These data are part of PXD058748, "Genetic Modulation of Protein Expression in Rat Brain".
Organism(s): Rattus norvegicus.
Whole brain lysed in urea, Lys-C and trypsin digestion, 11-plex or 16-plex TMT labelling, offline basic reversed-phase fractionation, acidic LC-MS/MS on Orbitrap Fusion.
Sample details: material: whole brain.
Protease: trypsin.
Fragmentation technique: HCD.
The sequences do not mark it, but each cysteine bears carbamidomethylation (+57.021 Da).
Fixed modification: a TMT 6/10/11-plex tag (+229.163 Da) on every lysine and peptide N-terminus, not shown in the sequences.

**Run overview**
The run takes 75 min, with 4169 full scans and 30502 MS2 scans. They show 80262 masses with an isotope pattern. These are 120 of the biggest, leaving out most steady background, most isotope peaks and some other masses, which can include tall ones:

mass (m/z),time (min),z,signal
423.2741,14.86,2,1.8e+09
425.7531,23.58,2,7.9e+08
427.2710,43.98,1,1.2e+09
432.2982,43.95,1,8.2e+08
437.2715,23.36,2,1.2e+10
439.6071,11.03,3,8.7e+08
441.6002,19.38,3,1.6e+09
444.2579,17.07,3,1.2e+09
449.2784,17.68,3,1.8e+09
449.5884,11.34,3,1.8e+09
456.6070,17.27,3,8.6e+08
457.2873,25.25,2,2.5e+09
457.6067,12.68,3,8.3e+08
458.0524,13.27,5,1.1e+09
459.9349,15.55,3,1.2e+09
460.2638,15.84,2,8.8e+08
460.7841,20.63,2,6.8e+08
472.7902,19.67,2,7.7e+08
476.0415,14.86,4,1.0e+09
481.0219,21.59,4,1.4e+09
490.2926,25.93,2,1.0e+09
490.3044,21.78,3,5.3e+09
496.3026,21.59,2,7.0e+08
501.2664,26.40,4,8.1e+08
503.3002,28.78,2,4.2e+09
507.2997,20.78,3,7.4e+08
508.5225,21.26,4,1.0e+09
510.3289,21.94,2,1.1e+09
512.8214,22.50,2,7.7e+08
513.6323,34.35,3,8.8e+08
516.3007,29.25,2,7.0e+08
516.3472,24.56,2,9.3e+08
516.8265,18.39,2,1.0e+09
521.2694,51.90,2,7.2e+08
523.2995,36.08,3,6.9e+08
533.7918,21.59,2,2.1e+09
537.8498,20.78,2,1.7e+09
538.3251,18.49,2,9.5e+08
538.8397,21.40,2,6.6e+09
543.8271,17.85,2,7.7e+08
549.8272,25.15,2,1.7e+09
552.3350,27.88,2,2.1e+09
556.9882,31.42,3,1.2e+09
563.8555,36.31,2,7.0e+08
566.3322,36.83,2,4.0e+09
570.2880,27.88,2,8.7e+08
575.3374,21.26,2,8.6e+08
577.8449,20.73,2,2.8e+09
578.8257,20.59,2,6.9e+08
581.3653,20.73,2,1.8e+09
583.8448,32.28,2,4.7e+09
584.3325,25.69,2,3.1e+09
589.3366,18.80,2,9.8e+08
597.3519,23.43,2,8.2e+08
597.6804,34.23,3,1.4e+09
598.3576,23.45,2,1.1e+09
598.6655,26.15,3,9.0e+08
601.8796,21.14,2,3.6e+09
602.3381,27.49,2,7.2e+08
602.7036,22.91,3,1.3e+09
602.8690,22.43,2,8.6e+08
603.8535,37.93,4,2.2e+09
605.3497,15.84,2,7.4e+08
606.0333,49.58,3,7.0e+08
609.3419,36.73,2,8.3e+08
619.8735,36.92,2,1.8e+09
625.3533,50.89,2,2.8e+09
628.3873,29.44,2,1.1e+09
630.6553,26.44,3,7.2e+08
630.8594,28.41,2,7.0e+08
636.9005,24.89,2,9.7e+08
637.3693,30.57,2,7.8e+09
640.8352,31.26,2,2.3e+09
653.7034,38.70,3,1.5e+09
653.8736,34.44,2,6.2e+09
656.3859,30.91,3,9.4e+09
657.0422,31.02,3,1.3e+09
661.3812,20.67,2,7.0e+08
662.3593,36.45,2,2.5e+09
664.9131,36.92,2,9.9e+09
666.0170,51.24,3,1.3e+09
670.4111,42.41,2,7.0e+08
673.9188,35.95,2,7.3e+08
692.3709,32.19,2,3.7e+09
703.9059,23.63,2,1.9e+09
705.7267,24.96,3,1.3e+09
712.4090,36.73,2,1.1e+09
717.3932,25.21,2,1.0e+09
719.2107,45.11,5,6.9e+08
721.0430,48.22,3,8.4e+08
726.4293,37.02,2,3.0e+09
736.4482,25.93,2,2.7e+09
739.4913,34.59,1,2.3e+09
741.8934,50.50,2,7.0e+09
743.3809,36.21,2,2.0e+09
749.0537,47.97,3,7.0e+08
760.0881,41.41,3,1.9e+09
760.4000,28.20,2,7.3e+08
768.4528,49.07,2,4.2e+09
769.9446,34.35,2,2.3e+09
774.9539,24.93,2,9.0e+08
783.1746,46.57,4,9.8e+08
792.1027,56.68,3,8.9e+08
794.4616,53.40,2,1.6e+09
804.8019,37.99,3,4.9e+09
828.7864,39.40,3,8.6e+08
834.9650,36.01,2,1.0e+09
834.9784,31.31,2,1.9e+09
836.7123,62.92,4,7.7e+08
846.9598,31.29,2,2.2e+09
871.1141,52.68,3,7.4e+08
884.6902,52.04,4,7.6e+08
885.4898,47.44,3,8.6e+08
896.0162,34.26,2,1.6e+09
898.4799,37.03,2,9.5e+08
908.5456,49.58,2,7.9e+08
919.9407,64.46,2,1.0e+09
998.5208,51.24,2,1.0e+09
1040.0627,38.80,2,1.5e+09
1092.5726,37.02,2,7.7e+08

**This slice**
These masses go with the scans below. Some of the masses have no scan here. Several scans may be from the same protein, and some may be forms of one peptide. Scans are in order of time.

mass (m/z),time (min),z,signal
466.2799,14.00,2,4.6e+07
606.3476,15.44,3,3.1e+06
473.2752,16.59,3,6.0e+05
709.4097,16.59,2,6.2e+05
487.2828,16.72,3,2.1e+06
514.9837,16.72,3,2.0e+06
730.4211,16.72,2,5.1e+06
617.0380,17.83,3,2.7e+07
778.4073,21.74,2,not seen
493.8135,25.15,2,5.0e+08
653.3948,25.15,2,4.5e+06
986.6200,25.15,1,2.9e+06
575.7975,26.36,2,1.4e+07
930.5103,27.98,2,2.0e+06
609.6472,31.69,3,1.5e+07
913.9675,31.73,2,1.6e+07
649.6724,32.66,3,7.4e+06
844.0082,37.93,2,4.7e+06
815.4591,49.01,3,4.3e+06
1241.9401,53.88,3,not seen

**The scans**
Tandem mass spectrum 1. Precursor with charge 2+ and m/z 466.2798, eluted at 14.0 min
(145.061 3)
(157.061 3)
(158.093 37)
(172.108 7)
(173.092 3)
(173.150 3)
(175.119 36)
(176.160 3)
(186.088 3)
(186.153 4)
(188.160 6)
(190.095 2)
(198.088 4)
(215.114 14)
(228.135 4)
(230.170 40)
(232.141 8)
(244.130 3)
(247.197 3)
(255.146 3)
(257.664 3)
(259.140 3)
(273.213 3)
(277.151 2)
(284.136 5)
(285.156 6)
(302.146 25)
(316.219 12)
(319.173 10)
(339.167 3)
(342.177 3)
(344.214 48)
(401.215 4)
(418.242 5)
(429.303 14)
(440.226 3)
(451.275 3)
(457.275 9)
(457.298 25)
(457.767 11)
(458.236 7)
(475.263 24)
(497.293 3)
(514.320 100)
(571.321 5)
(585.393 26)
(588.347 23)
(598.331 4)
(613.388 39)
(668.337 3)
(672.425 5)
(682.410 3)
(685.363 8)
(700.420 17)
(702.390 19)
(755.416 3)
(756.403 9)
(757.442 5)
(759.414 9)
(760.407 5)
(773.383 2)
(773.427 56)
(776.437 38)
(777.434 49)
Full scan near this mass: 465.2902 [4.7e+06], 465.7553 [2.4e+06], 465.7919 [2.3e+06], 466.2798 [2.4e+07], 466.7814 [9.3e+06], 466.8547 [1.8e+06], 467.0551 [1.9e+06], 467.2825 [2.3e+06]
Sequence: NLGVSGR
P(correct): 99%
Competing matches: n/a
Marked peaks: int SG at 145.061; y1-NH3 at 158.093; y1 at 175.119; y2-NH3 at 215.114; intact tag at 230.170; y2 at 232.141; int GVS at 244.130; y3-NH3 at 302.146; a1 at 316.219; y3 at 319.173; b1 at 344.214; y4-NH3 at 401.215; y4 at 418.242; a2 at 429.303; parent-H2O++ at 457.275; b2 at 457.298; parent-NH3++ at 457.767; y5-NH3 at 458.236; y5 at 475.263; b3-NH3 at 497.293; b3 at 514.320; y6-NH3 at 571.321; a4 at 585.393; y6 at 588.347; b4 at 613.388; a5 at 672.425; b5-H2O at 682.410; b5 at 700.420; b6 at 757.442

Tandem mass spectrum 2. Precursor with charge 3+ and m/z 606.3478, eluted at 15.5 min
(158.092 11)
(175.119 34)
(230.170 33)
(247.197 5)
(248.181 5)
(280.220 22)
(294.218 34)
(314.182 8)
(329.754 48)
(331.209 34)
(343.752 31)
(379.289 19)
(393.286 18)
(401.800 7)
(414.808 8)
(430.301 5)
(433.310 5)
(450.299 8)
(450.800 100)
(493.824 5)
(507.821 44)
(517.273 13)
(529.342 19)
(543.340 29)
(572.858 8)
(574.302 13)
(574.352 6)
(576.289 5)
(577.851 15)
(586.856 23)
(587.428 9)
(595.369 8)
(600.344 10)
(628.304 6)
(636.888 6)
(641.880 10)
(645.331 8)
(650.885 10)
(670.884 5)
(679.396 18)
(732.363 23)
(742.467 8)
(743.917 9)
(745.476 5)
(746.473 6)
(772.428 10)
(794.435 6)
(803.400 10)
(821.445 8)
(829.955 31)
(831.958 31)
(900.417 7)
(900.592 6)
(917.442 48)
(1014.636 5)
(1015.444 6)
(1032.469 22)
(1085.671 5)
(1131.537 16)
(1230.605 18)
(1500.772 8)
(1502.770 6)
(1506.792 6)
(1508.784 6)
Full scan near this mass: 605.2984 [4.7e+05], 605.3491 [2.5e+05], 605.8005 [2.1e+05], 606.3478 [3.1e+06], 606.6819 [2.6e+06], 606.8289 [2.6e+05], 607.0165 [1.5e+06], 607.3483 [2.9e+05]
Sequence: KVVDNASQGEGVR
P(correct): 99%
Competing matches: n/a
Marked peaks: y1-NH3 at 158.092; y1 at 175.119; intact tag at 230.170; b1++ at 294.218; y3-NH3 at 314.182; y3 at 331.209; b2++ at 343.752; b3++ at 393.286; b4++ at 450.800; b5++ at 507.821; y5 at 517.273; b6++ at 543.340; b7-H2O++ at 577.851; b7++ at 586.856; b1 at 587.428; parent-H2O+++ at 600.344; y6-NH3 at 628.304; b8-H2O++ at 641.880; y6 at 645.331; b8++ at 650.885; b9-NH3++ at 670.884; b9++ at 679.396; y7 at 732.363; b10++ at 743.917; b11++ at 772.428; y8 at 803.400; y9-NH3 at 900.417; b4 at 900.592; y9 at 917.442; b5 at 1014.636; y10-NH3 at 1015.444; y10 at 1032.469; b6 at 1085.671; y11 at 1131.537; y12 at 1230.605

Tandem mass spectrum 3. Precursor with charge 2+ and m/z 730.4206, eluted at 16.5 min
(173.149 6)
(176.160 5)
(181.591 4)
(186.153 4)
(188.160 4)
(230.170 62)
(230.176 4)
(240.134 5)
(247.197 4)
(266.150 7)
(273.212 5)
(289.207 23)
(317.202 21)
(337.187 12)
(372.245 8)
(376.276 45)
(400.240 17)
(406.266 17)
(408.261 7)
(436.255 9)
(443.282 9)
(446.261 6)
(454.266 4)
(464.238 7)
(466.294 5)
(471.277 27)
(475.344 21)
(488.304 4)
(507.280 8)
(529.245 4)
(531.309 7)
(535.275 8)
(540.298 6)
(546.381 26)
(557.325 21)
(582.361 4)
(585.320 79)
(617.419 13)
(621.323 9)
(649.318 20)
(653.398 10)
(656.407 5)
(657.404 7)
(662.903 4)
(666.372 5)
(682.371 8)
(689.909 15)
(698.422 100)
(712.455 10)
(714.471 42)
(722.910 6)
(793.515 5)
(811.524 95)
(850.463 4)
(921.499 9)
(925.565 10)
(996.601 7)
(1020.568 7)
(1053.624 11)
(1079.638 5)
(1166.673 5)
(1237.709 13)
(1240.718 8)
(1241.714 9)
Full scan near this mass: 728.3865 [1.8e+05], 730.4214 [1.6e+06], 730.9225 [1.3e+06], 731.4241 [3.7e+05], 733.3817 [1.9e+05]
Sequence: SM(+15.99)ANPPAAVK
P(correct): 99%
Competing matches: n/a
Marked peaks: intact tag at 230.170; int PAA at 240.134; int PPA at 266.150; a1 at 289.207; b1 at 317.202; int PPAA at 337.187; y1 at 376.276; b2-CH4SO at 400.240; y6++ at 406.266; int PPAAV at 436.255; b2 at 464.238; b3-CH4SO at 471.277; y2 at 475.344; a3 at 507.280; b3 at 535.275; y3 at 546.381; b4-CH4SO at 585.320; y4 at 617.419; a4 at 621.323; b4 at 649.318; b5-CH4SO at 682.371; parent-CH4SO++ at 698.422; y5 at 714.471; y6 at 811.524; b7-CH4SO at 850.463; b8-CH4SO at 921.499; y7 at 925.565; y8 at 996.601; b9-CH4SO at 1020.568; y9-CH4SO at 1079.638

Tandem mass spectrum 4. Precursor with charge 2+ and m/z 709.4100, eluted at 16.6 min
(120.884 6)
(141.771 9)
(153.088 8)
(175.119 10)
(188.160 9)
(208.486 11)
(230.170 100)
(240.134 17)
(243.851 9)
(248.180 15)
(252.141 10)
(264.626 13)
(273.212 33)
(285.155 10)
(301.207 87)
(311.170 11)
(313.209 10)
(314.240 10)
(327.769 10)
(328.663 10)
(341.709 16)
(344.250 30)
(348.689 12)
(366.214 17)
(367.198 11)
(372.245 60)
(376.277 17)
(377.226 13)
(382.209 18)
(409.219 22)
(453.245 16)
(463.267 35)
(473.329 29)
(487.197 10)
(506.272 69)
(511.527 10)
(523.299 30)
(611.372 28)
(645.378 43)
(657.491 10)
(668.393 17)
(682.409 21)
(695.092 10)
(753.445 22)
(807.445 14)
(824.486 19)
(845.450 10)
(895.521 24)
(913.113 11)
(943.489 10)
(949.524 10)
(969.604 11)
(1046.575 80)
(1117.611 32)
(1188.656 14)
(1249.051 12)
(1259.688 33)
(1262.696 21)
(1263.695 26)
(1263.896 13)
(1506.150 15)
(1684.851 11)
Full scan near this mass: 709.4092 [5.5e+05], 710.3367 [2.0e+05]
Sequence: AAPAAAAAAPPGPR
P(correct): 99%
Competing matches: n/a
Marked peaks: y1 at 175.119; intact tag at 230.170; int APA at 240.134; a1 at 273.212; int AAAA at 285.155; b1 at 301.207; int APAA at 311.170; a2 at 344.250; b2 at 372.245; int PAAAA at 382.209; y4-NH3 at 409.219; int PAAAAA at 453.245; y5-NH3 at 506.272; y5 at 523.299; b5 at 611.372; b6 at 682.409; b7 at 753.445; y9 at 807.445; b8 at 824.486; b9 at 895.521; y11 at 949.524; y12 at 1046.575; y13 at 1117.611

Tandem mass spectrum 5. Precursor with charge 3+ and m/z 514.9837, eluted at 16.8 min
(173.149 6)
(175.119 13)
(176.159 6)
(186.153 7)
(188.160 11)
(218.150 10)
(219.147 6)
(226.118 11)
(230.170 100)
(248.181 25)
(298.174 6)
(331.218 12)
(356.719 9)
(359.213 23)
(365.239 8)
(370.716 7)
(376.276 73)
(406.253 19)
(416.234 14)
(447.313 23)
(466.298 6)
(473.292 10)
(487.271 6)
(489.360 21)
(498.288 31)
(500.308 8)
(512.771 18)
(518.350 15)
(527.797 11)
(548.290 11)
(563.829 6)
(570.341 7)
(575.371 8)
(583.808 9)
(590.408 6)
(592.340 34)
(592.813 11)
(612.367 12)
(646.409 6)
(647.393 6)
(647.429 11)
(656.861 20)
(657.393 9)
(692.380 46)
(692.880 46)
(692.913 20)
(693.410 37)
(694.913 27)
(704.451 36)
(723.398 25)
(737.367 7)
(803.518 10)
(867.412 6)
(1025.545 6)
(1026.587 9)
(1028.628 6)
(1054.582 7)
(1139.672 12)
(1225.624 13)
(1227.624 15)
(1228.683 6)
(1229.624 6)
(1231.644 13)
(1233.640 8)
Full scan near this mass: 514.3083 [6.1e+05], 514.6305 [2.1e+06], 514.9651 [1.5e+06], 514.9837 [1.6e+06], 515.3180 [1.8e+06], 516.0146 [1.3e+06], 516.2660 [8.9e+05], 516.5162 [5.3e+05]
Sequence: ERPQVGGTIK
P(correct): 99%
Competing matches: n/a
Marked peaks: intact tag at 230.170; b3-NH3++ at 298.174; a1 at 331.218; b1 at 359.213; b4++ at 370.716; y1 at 376.276; y2 at 489.360; b2-NH3 at 498.288; b8++ at 527.797; y3 at 590.408; b3 at 612.367; y4 at 647.429; y5 at 704.451; b4-NH3 at 723.398; y6 at 803.518; a8 at 1026.587; y8 at 1028.628; b8 at 1054.582

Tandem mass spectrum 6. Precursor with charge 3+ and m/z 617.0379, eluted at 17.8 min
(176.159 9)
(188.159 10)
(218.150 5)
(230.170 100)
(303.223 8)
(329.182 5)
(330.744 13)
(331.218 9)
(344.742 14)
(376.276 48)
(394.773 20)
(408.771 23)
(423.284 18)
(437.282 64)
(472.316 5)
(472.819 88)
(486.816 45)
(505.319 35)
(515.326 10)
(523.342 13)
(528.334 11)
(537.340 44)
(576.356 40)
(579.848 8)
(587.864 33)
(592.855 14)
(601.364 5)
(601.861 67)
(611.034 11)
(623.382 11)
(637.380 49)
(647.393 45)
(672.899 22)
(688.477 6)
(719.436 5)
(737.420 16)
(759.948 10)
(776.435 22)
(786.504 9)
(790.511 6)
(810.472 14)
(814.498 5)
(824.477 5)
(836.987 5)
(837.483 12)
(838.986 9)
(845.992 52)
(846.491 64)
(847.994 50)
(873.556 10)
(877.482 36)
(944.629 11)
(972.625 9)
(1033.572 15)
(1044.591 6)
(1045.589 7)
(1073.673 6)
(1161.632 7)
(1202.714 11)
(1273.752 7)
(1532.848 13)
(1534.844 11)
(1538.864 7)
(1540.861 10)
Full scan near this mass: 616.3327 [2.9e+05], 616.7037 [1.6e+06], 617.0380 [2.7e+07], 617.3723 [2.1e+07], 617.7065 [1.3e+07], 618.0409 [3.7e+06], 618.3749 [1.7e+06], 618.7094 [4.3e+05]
Sequence: TKQGVTEAAEK
P(correct): 99%
Competing matches: n/a
Marked peaks: intact tag at 230.170; a1 at 303.223; b1 at 331.218; b2++ at 344.742; y1 at 376.276; b3++ at 408.771; b4++ at 437.282; b5++ at 486.816; y2 at 505.319; b6-H2O++ at 528.334; b6++ at 537.340; y3 at 576.356; b7-H2O++ at 592.855; b7++ at 601.861; parent-H2O+++ at 611.034; b8++ at 637.380; y4 at 647.393; b9++ at 672.899; b2 at 688.477; b10++ at 737.420; y10++ at 759.948; y5 at 776.435; b4 at 873.556; y6 at 877.482; a5 at 944.629; b5 at 972.625; y8 at 1033.572; b6 at 1073.673; y9 at 1161.632; b7 at 1202.714; b8 at 1273.752

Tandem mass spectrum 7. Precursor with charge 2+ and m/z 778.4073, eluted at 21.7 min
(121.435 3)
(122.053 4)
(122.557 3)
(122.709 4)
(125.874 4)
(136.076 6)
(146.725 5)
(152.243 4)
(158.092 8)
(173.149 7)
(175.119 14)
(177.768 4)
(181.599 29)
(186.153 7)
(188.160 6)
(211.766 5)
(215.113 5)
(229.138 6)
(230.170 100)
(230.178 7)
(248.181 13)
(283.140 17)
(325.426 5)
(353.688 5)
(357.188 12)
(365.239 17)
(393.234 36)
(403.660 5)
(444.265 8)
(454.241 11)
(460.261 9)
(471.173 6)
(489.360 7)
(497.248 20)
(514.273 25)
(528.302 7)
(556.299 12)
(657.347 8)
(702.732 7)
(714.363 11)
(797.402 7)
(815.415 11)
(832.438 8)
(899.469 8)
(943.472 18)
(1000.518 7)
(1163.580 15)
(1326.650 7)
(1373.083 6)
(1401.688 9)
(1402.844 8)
Sequence: YYTGTQVPGQGR
P(correct): 99%
Competing matches: n/a
Marked peaks: immonium Y at 136.076; y1-NH3 at 158.092; y1 at 175.119; y2-NH3 at 215.113; intact tag at 230.170; int PGQ at 283.140; a1 at 365.239; b1 at 393.234; y5-NH3 at 497.248; y5 at 514.273; a2 at 528.302; b2 at 556.299; b3 at 657.347; b4 at 714.363; b5-H2O at 797.402; b5 at 815.415; y9 at 899.469; b6 at 943.472; y10 at 1000.518; y11 at 1163.580

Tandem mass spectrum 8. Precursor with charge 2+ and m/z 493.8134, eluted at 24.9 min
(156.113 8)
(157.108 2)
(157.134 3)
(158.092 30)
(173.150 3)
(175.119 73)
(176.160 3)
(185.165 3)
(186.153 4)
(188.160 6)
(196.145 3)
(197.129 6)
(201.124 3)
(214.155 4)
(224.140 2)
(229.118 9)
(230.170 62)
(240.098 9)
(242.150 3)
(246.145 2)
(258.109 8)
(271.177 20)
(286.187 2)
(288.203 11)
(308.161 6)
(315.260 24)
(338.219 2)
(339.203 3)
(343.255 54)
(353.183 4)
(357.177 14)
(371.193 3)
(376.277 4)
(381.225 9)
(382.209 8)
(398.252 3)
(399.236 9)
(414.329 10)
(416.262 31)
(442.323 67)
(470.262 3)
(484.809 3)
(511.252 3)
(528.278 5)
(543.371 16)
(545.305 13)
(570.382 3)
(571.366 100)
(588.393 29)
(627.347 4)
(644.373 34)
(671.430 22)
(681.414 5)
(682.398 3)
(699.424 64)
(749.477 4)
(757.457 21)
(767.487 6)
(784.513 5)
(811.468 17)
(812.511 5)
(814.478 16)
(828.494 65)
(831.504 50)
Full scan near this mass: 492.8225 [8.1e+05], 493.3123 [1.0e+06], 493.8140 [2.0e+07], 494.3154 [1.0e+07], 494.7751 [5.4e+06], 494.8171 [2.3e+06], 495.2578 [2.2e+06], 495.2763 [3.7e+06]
Sequence: LVAGELR
P(correct): 90%
Competing matches: n/a
Marked peaks: y1-H2O at 157.108; y1-NH3 at 158.092; y1 at 175.119; intact tag at 230.170; int AGE-H2O at 240.098; int AGE at 258.109; y2-NH3 at 271.177; y2 at 288.203; a1 at 315.260; b1 at 343.255; int VAGE at 357.177; int AGEL at 371.193; y3-H2O at 399.236; a2 at 414.329; b2 at 442.323; parent-H2O++ at 484.809; y5-NH3 at 528.278; y5 at 545.305; b4 at 570.382; y6-NH3 at 627.347; y6 at 644.373; a5 at 671.430; b5-H2O at 681.414; b5 at 699.424; a6 at 784.513; b6 at 812.511

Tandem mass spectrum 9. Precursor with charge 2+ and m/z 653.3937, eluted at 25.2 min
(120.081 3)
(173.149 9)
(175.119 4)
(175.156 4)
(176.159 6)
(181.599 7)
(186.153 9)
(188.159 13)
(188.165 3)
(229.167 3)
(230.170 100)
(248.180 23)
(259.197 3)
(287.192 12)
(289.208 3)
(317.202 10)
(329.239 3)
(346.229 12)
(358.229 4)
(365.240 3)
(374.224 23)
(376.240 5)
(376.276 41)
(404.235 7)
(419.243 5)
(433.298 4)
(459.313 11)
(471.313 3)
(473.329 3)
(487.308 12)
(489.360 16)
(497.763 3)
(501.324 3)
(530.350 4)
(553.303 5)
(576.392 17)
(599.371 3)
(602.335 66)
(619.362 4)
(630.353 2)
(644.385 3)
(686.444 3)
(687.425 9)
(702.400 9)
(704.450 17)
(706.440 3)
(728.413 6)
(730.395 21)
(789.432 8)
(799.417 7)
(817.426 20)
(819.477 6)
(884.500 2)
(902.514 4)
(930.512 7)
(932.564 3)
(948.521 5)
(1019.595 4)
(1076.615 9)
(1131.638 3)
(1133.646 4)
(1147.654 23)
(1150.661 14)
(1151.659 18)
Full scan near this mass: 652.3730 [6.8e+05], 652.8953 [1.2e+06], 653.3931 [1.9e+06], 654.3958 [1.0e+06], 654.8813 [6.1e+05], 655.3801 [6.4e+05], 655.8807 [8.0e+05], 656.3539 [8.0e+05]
Sequence: GSLDQSLK
P(correct): 99%
Competing matches: n/a
Marked peaks: intact tag at 230.170; a1 at 259.197; b1 at 287.192; a2 at 346.229; b2 at 374.224; y1 at 376.276; a3 at 459.313; b3 at 487.308; y2 at 489.360; y3 at 576.392; b4 at 602.335; parent-H2O++ at 644.385; y4-H2O at 686.444; y4-NH3 at 687.425; a5 at 702.400; y4 at 704.450; b5 at 730.395; a6 at 789.432; b6-H2O at 799.417; b6 at 817.426; y5 at 819.477; a7 at 902.514; b7 at 930.512; y6 at 932.564; y7 at 1019.595

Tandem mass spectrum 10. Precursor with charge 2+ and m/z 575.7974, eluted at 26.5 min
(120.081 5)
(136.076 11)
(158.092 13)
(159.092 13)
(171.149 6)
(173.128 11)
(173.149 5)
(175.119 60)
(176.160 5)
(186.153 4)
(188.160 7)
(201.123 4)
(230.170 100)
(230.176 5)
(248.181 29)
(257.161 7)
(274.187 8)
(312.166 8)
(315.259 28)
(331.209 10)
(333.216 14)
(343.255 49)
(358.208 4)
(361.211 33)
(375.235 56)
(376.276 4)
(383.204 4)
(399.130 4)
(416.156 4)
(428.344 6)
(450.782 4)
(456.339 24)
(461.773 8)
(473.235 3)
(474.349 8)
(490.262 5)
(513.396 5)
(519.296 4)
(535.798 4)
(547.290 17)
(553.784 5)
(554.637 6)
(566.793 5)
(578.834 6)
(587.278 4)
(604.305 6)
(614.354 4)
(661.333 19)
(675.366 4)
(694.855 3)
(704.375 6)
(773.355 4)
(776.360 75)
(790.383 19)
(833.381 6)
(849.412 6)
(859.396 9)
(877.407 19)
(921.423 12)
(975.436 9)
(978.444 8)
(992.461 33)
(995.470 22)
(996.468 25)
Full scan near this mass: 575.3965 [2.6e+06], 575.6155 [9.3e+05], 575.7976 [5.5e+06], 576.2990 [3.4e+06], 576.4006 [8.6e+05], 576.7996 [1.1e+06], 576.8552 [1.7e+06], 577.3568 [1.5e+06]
Sequence: MWNDTVR
P(correct): 99%
Competing matches: n/a
Marked peaks: y1-NH3 at 158.092; immonium W at 159.092; int TV-CO at 173.128; y1 at 175.119; int TV at 201.123; intact tag at 230.170; y2-NH3 at 257.161; y2 at 274.187; a1 at 333.216; y3-NH3 at 358.208; b1 at 361.211; y3 at 375.235; int WND at 416.156; y4-NH3 at 473.235; y4 at 490.262; a2 at 519.296; b2 at 547.290; parent-H2O++ at 566.793; y5-NH3 at 587.278; y5 at 604.305; b3 at 661.333; y6-NH3 at 773.355; b4 at 776.360; y6 at 790.383; a5 at 849.412; b5-H2O at 859.396; b5 at 877.407

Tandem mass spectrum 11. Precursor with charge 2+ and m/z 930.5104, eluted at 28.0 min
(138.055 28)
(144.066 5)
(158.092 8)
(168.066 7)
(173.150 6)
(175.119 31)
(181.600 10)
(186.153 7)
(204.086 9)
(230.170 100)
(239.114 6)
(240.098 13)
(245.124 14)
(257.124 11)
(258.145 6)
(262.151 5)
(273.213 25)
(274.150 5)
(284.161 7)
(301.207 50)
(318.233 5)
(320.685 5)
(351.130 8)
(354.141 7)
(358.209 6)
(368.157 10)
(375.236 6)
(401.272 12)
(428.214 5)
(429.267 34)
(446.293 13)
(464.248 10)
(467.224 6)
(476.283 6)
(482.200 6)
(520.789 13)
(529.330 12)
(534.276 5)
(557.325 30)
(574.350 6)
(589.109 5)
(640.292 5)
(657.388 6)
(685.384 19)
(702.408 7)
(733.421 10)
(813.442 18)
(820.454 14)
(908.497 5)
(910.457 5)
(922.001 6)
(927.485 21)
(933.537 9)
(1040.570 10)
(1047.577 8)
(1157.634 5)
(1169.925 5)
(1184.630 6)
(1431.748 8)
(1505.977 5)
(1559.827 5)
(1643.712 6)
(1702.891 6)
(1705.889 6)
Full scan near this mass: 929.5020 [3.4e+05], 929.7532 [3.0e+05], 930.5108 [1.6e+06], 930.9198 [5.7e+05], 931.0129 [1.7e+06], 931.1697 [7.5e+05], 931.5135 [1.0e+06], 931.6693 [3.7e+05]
Sequence: AQQQQNLSGLSTLSR
P(correct): 99%
Competing matches: n/a
Marked peaks: y1-NH3 at 158.092; y1 at 175.119; intact tag at 230.170; y2-NH3 at 245.124; int QQ at 257.124; int LSG at 258.145; y2 at 262.151; a1 at 273.213; b1 at 301.207; y3-NH3 at 358.209; y3 at 375.236; a2 at 401.272; b2 at 429.267; y4 at 476.283; a3 at 529.330; b3 at 557.325; a4 at 657.388; b4 at 685.384; y7 at 733.421; b5 at 813.442; y8 at 820.454; b6-NH3 at 910.457; parent-NH3++ at 922.001; b6 at 927.485; y9 at 933.537; b7 at 1040.570; y10 at 1047.577; y11-H2O at 1157.634; b9 at 1184.630; y13 at 1431.748; y14 at 1559.827

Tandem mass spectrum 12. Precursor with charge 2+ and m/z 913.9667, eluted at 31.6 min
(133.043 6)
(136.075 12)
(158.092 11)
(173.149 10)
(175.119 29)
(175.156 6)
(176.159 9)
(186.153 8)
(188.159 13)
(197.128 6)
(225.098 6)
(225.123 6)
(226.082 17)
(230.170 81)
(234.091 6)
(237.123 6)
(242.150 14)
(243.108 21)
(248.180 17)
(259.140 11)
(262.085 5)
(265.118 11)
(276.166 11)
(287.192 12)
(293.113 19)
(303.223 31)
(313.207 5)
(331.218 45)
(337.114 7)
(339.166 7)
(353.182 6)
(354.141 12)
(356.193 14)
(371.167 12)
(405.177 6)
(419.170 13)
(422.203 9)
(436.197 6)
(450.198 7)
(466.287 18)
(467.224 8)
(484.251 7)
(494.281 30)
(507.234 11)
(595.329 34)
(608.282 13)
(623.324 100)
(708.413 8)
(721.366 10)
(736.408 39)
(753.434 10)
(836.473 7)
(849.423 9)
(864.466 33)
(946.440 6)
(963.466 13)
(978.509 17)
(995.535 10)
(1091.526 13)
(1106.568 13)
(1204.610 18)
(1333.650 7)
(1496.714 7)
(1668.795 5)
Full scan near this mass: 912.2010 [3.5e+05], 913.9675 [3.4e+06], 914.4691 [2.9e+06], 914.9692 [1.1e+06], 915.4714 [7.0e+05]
Sequence: TYELQNQLTACTR
P(correct): 99%
Competing matches: n/a
Marked peaks: immonium C(cam) at 133.043; immonium Y at 136.075; y1-NH3 at 158.092; y1 at 175.119; intact tag at 230.170; int CT-CO at 234.091; int LQ at 242.150; int QN at 243.108; y2-NH3 at 259.140; int CT at 262.085; int YE-CO at 265.118; y2 at 276.166; int YE at 293.113; a1 at 303.223; b1 at 331.218; int LQN at 356.193; int QNQ at 371.167; y3-NH3 at 419.170; y3 at 436.197; a2 at 466.287; int LQNQ at 484.251; b2 at 494.281; y4 at 507.234; a3 at 595.329; y5 at 608.282; b3 at 623.324; a4 at 708.413; y6 at 721.366; b4 at 736.408; a5 at 836.473; y7 at 849.423; b5 at 864.466; y8-NH3 at 946.440; y8 at 963.466; b6 at 978.509; y9 at 1091.526; b7 at 1106.568; y10 at 1204.610; y11 at 1333.650; y12 at 1496.714

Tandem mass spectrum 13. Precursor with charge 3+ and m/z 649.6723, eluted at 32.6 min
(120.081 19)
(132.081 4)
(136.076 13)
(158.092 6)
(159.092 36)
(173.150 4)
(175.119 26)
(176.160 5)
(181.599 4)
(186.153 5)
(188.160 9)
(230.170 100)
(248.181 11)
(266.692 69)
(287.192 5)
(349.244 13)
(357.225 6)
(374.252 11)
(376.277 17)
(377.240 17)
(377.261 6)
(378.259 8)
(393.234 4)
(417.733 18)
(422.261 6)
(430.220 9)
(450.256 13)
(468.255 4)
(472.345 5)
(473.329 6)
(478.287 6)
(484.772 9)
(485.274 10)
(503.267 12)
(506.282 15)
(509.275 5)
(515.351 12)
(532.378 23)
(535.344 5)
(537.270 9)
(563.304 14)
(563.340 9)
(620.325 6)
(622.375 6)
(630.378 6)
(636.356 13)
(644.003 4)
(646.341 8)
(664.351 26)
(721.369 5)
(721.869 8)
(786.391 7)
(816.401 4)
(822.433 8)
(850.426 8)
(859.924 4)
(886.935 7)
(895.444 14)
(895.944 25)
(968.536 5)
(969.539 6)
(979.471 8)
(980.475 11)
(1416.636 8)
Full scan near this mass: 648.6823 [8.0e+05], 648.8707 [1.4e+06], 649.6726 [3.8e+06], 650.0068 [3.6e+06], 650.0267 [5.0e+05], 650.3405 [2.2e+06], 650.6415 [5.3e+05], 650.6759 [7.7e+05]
Sequence: FEGTWETGYDKR
P(correct): 99%
Competing matches: n/a
Marked peaks: immonium F at 120.081; immonium Y at 136.076; y1-NH3 at 158.092; immonium W at 159.092; y1 at 175.119; intact tag at 230.170; y2++ at 266.692; a1 at 349.244; b1 at 377.240; a2 at 478.287; y6++ at 484.772; y6++ isotope at 485.274; b2 at 506.282; y2-NH3 at 515.351; y2 at 532.378; b3 at 563.304; y3-NH3 at 630.378; a4 at 636.356; parent-NH3+++ at 644.003; b4-H2O at 646.341; b4 at 664.351; y10++ at 721.369; y10++ isotope at 721.869; a5 at 822.433; b5 at 850.426; y6 at 968.536; y6 isotope at 969.539; b6 at 979.471

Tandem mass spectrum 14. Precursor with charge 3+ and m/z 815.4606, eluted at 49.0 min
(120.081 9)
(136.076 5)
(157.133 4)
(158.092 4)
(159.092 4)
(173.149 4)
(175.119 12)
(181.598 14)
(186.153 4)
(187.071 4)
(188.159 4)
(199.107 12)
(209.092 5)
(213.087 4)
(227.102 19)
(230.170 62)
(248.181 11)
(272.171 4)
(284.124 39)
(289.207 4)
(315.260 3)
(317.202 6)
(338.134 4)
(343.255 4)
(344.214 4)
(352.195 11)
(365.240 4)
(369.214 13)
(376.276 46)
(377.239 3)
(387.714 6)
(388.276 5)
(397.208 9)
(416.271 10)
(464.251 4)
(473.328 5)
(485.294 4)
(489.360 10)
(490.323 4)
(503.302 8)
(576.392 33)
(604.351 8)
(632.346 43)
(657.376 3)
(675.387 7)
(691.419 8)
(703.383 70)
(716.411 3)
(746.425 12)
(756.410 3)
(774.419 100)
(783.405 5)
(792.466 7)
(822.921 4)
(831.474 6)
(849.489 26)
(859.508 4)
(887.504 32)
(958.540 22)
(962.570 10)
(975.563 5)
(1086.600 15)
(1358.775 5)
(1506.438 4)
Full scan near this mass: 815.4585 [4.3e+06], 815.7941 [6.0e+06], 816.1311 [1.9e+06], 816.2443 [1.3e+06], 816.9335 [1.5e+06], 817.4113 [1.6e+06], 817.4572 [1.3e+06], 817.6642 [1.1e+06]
Sequence: SVSEAALAQPEGLLGTDSLK
P(correct): 99%
Competing matches: n/a
Marked peaks: int EG at 187.071; int PE-CO at 199.107; int PE-H2O at 209.092; int PE at 227.102; intact tag at 230.170; int PEG at 284.124; a1 at 289.207; b1 at 317.202; y1 at 376.276; a2 at 388.276; int PEGL at 397.208; b2 at 416.271; b3-H2O at 485.294; y2 at 489.360; b3 at 503.302; y3 at 576.392; a4 at 604.351; b4 at 632.346; a5 at 675.387; y4 at 691.419; b5 at 703.383; a6 at 746.425; b6-H2O at 756.410; b6 at 774.419; y5 at 792.466; y6-H2O at 831.474; y6 at 849.489; a7 at 859.508; b7 at 887.504; b8 at 958.540; y7 at 962.570; b9 at 1086.600; y11 at 1358.775

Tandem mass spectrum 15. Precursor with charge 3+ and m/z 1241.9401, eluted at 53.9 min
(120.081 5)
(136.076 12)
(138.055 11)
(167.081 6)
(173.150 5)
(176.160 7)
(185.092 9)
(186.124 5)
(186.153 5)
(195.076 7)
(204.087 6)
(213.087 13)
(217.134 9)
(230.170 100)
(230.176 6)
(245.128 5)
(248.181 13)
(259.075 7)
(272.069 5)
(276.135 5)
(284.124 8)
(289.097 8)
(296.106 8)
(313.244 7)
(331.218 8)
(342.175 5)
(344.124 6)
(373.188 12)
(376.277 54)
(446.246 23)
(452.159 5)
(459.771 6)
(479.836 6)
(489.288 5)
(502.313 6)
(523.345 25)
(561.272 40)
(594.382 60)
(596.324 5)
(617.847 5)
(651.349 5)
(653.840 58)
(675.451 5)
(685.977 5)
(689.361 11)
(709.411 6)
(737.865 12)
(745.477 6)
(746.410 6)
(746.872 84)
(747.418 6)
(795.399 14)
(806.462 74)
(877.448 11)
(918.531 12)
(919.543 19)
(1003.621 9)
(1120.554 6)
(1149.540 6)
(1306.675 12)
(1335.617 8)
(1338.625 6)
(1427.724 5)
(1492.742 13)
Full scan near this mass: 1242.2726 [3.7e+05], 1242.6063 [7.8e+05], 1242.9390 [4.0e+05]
Sequence: TDDKICDADPFQM(+15.99)ENVQCYLPDAFK
P(correct): 99%
Competing matches: n/a
Marked peaks: immonium F at 120.081; immonium Y at 136.076; int DP-CO at 185.092; int DP at 213.087; int PF-CO at 217.134; intact tag at 230.170; int PF at 245.128; int FQ at 276.135; int ADP at 284.124; int QC at 289.097; b1 at 331.218; int NVQ at 342.175; int PFQ at 373.188; y1 at 376.277; b2 at 446.246; int QCY at 452.159; b4++ at 459.771; y2 at 523.345; b3 at 561.272; y3 at 594.382; b6++ at 596.324; b7++ at 653.840; b8++ at 689.361; y4 at 709.411; b9-H2O++ at 737.865; int DKIC at 746.410; b9++ at 746.872; b10++ at 795.399; y5 at 806.462; b4 at 918.531; y6 at 919.543; b7 at 1306.675; b9 at 1492.742

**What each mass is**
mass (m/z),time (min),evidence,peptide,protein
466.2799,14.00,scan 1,NLGVSGR,Dync1h1
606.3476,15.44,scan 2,KVVDNASQGEGVR,Smg1
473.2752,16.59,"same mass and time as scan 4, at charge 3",AAPAAAAAAPPGPR,Dlat
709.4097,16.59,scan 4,AAPAAAAAAPPGPR,Dlat
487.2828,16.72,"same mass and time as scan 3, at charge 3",SM(+15.99)ANPPAAVK,Dync1h1
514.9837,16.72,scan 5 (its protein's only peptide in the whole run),ERPQVGGTIK,Cyba (rests on one peptide)
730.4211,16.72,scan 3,SM(+15.99)ANPPAAVK,Dync1h1
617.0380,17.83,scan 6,TKQGVTEAAEK,Sncb (or a close relative)
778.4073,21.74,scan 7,YYTGTQVPGQGR,Adgrl1
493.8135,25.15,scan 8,LVAGELR,Igsf8
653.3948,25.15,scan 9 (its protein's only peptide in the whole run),GSLDQSLK,Nup188 (rests on one peptide)
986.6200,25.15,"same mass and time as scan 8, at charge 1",LVAGELR,Igsf8
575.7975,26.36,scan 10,MWNDTVR,Adgrl1 (or a close relative)
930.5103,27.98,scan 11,AQQQQNLSGLSTLSR,Smg1
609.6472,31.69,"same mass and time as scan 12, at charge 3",TYELQNQLTACTR,Fsd1
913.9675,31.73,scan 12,TYELQNQLTACTR,Fsd1
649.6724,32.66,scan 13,FEGTWETGYDKR,Adgrl1
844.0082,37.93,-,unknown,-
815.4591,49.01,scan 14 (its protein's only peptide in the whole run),SVSEAALAQPEGLLGTDSLK,Lipe (rests on one peptide)
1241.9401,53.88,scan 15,TDDKICDADPFQM(+15.99)ENVQCYLPDAFK,Adgrl1

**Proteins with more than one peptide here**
- Scans 1 and 3: 2 peptides of Cytoplasmic dynein 1 heavy chain 1 (Dync1h1, P38650). These scans cover residues 708-714 and 3307-3316 of its 4644 residues.
- Scans 2 and 11: 2 peptides of Serine/threonine-protein kinase SMG1 (Smg1, A0A8I6GK52). These scans cover residues 1547-1561 and 1630-1642 of its 3658 residues.
- Scans 7, 10, 13 and 15: 4 peptides of Adhesion G protein-coupled receptor L1 (Adgrl1, O88917). These scans cover residues 66-90, 302-313, 1140-1151 and 1195-1201 of its 1515 residues. 1 of the peptides could also come from a close relative.